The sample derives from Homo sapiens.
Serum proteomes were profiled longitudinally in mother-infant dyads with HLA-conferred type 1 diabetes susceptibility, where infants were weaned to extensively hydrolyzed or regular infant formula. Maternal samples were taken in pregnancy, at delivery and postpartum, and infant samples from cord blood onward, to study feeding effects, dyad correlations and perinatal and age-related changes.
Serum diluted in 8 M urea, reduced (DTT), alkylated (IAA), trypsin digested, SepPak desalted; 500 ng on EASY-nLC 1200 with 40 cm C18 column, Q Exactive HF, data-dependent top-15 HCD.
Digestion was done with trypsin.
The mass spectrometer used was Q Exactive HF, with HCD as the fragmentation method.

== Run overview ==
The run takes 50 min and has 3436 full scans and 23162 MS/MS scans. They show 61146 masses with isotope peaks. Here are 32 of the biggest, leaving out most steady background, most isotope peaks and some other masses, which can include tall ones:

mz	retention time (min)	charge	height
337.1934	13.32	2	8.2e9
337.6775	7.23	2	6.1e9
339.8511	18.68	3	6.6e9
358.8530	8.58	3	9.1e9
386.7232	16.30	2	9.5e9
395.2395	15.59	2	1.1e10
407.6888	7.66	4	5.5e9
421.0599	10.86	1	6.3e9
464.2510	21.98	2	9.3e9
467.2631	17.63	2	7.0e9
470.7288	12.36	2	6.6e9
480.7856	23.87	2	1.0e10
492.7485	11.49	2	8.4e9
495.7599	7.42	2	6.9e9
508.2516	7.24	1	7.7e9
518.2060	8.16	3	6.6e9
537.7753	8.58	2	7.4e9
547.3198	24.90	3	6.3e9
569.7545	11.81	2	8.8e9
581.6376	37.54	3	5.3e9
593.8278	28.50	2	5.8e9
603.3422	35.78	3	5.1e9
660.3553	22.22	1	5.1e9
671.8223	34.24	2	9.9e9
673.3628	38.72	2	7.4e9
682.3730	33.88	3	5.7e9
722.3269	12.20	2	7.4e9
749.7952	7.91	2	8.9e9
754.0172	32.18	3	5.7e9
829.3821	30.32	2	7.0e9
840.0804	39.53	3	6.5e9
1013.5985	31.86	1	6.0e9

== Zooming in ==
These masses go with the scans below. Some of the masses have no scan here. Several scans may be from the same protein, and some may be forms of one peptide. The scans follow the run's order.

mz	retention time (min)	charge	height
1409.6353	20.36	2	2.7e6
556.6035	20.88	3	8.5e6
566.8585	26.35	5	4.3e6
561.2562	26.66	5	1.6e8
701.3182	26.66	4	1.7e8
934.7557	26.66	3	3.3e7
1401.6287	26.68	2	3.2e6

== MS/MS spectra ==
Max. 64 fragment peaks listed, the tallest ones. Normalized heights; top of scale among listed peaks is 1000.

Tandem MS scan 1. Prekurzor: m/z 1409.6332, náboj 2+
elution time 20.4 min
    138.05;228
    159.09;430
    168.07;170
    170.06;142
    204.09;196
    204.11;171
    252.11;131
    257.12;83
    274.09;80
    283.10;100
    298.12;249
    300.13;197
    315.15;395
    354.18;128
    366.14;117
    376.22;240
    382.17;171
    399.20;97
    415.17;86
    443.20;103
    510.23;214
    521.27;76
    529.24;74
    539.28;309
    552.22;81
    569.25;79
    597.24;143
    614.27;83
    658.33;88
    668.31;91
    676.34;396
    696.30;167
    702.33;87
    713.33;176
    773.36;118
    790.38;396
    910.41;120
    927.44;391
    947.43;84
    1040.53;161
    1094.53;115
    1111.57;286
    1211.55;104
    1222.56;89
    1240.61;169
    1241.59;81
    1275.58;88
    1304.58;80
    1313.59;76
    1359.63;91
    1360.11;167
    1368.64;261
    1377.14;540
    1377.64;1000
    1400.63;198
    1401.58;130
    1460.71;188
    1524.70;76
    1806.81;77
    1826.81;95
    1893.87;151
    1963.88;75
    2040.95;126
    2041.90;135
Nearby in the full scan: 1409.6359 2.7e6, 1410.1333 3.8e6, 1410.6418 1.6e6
Rank 1: WQQGNVFSC(cam)SVM(ox)HEALHNHYTQK at M+1 - 90%
Protein: Immunoglobulin gamma-1 heavy chain (P0DOX5) (or a close relative)
Fragment annotation:
m/z 1377.64: p-64^2+ isotope
m/z 1377.14: p-64^2+
m/z 159.09: W immonium
m/z 676.34: y5
m/z 790.38: y6
m/z 315.15: b2
m/z 927.44: y7
m/z 539.28: y4
m/z 1111.57: y9
m/z 298.12: b2-17
m/z 376.22: y3
m/z 1400.63: p-17^2+
m/z 300.13: QGN internal
m/z 1460.71: y12-64
m/z 713.33: b6
m/z 1240.61: y10
m/z 696.30: b6-17
m/z 1040.53: y8
m/z 1893.87: y16-64
m/z 597.24: b5-17
m/z 252.11: HN internal
m/z 910.41: y7-17
m/z 773.36: y6-17
m/z 1094.53: y9-17
m/z 443.20: b3
m/z 399.20: QGNV internal
m/z 658.33: y5-18
m/z 415.17: NHY internal
m/z 947.43: b8
m/z 257.12: QQ internal
m/z 614.27: b5
m/z 1524.70: y12
m/z 521.27: y4-18
m/z 1963.88: b17-64

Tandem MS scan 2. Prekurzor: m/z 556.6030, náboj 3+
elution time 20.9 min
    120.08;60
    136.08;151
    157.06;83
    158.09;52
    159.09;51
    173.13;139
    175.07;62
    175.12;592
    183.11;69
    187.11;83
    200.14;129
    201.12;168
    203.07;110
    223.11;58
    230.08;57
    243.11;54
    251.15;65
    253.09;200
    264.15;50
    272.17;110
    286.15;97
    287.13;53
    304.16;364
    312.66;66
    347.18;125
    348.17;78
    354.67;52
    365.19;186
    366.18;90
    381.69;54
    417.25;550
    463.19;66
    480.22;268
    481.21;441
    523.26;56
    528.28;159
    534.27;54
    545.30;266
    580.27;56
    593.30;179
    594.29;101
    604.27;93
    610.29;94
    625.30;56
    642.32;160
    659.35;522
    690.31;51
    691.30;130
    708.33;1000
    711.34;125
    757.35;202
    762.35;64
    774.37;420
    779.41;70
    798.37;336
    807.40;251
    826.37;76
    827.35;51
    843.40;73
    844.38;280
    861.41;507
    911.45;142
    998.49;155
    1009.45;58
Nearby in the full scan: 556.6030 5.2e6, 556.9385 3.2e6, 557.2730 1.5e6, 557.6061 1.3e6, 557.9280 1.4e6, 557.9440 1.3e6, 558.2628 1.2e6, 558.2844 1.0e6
Rank 1: NLHDLDVSDNQLER - 99%
Protein: Vasorin (VASN, Q6EMK4)
Fragment annotation:
m/z 708.33: b6
m/z 175.12: y1
m/z 417.25: y3
m/z 659.35: y5
m/z 861.41: y7
m/z 481.21: HDLD internal
m/z 774.37: y6
m/z 304.16: y2
m/z 844.38: y7-17
m/z 480.22: b4
m/z 545.30: y4
m/z 807.40: b7
m/z 757.35: y6-17
m/z 253.09: HD internal
m/z 365.19: b3
m/z 593.30: b5
m/z 642.32: y5-17
m/z 528.28: y4-17
m/z 691.30: b6-17
m/z 200.14: a2
m/z 347.18: b3-18
m/z 203.07: SD internal
m/z 286.15: y2-18
m/z 366.18: LHD internal
m/z 187.11: VS internal
m/z 348.17: b3-17
m/z 843.40: y7-18
m/z 779.41: a7
m/z 463.19: b4-17
m/z 251.15: LH internal
m/z 175.07: SD-28 internal
m/z 1009.45: b9
m/z 230.08: DN internal
m/z 243.11: NQ internal
m/z 287.13: y2-17
m/z 158.09: y1-17
m/z 354.67: b6^2+
m/z 690.31: b6-18
m/z 264.15: y4-18^2+

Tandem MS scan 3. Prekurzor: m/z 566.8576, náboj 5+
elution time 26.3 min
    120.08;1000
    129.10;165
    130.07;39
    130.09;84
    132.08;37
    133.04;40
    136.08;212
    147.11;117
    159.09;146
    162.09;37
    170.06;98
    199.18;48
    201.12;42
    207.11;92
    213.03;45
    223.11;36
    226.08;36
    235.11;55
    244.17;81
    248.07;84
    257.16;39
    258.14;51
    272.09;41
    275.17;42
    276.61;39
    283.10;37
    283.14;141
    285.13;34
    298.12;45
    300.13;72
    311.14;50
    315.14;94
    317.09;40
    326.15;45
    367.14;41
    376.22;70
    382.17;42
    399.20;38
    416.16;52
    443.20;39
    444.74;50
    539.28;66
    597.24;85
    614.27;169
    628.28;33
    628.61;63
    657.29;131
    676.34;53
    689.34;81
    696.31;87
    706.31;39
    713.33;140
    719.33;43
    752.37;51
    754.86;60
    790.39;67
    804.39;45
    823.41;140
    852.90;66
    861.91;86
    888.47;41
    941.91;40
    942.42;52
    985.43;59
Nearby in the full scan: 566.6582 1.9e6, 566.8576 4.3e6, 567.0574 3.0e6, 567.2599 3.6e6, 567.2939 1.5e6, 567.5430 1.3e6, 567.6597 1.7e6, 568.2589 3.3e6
Rank 1: WQEGNVFSC(cam)S(fo)VMHEALHNHYTQK - 85%
Protein: Immunoglobulin heavy constant gamma 4 (IGHG4, P01861)
Fragment annotation:
m/z 120.08: F immonium
m/z 136.08: Y immonium
m/z 129.10: y1-18
m/z 159.09: W immonium
m/z 657.29: y16^3+
m/z 147.11: y1
m/z 315.14: b2
m/z 207.11: FS-28 internal
m/z 696.31: b6-18
m/z 861.91: y14^2+
m/z 597.24: b5-18
m/z 248.07: SC(cam) internal
m/z 130.09: y1-17
m/z 689.34: y11^2+
m/z 376.22: y3
m/z 790.39: y6
m/z 852.90: y14-18^2+
m/z 539.28: y4
m/z 628.61: y15^3+ isotope
m/z 754.86: y12^2+
m/z 985.43: y16^2+
m/z 235.11: FS internal
m/z 676.34: y5
m/z 942.42: y15^2+ isotope
m/z 258.14: y2-17
m/z 804.39: y13^2+
m/z 298.12: b2-17
m/z 275.17: y2
m/z 941.91: y15^2+
m/z 133.04: C(cam) immonium
m/z 706.31: y17^3+
m/z 257.16: y2-18
m/z 628.28: y15^3+

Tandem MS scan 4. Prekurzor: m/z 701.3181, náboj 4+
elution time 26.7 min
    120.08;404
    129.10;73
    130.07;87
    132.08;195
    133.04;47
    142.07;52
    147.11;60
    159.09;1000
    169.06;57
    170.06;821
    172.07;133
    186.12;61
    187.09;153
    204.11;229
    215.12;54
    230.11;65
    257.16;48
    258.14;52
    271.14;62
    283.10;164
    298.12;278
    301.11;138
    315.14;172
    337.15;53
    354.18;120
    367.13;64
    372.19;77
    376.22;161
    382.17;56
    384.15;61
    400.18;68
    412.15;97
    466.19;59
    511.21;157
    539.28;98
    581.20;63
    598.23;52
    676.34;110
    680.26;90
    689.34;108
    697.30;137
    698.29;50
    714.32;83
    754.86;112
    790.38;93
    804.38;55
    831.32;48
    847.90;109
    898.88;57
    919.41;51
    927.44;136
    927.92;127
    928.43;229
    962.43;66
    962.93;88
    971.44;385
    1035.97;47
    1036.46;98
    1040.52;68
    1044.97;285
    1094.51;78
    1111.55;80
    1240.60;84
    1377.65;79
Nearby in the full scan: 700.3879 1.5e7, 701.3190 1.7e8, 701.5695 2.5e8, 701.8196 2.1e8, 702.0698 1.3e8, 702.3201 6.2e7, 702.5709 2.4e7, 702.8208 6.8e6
Compared with scan 3, the neutral mass is about 28.01 Da lighter. Recurring here: scan 3's y1, y3, y4, y5, y6, y11^2+, y12^2+ and y13^2+. Shifted by that mass, divided by the ion's charge: that scan's y14^2+ to 847.90, y15^2+ to 927.92, y16^2+ to 971.44.
Rank 1: WQEGNVFSC(cam)SVMHEALHNHYTQK - 99%
Protein: Immunoglobulin heavy constant gamma 4 (IGHG4, P01861)
Fragment annotation:
m/z 159.09: W immonium
m/z 120.08: F immonium
m/z 971.44: y16^2+
m/z 1044.97: y17^2+
m/z 298.12: b2-17
m/z 928.43: y15^2+ isotope
m/z 315.14: b2
m/z 283.10: EGN-18 internal
m/z 376.22: y3
m/z 301.11: EGN internal
m/z 697.30: b6-17
m/z 927.44: y7
m/z 172.07: GN internal
m/z 927.92: y15^2+
m/z 754.86: y12^2+
m/z 676.34: y5
m/z 847.90: y14^2+
m/z 689.34: y11^2+
m/z 539.28: y4
m/z 1036.46: y17-17^2+
m/z 790.38: y6
m/z 962.93: y16-17^2+
m/z 1240.60: y10
m/z 714.32: b6
m/z 1111.55: y9
m/z 1377.65: y11
m/z 1094.51: y18^2+
m/z 129.10: y1-18
m/z 400.18: EGNV internal
m/z 1040.52: y8
m/z 962.43: y16-18^2+
m/z 230.11: TQ internal
m/z 271.14: GNV internal
m/z 147.11: y1
m/z 804.38: y13^2+
m/z 258.14: y2-17
m/z 598.23: b5-17
m/z 919.41: y15-17^2+
m/z 257.16: y2-18
m/z 1035.97: y17-18^2+
m/z 133.04: C(cam) immonium

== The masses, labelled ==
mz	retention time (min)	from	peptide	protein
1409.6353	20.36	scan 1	WQQGNVFSC(cam)SVM(ox)HEALHNHYTQK at M+1	Immunoglobulin gamma-1 heavy chain (P0DOX5) (or a close relative)
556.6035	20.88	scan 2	NLHDLDVSDNQLER	VASN
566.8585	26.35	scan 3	WQEGNVFSC(cam)S(fo)VMHEALHNHYTQK	IGHG4
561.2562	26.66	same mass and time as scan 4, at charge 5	WQEGNVFSC(cam)SVMHEALHNHYTQK	IGHG4
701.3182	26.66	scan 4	WQEGNVFSC(cam)SVMHEALHNHYTQK	IGHG4
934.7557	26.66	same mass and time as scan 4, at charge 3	WQEGNVFSC(cam)SVMHEALHNHYTQK	IGHG4
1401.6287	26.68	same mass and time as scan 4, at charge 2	WQEGNVFSC(cam)SVMHEALHNHYTQK	IGHG4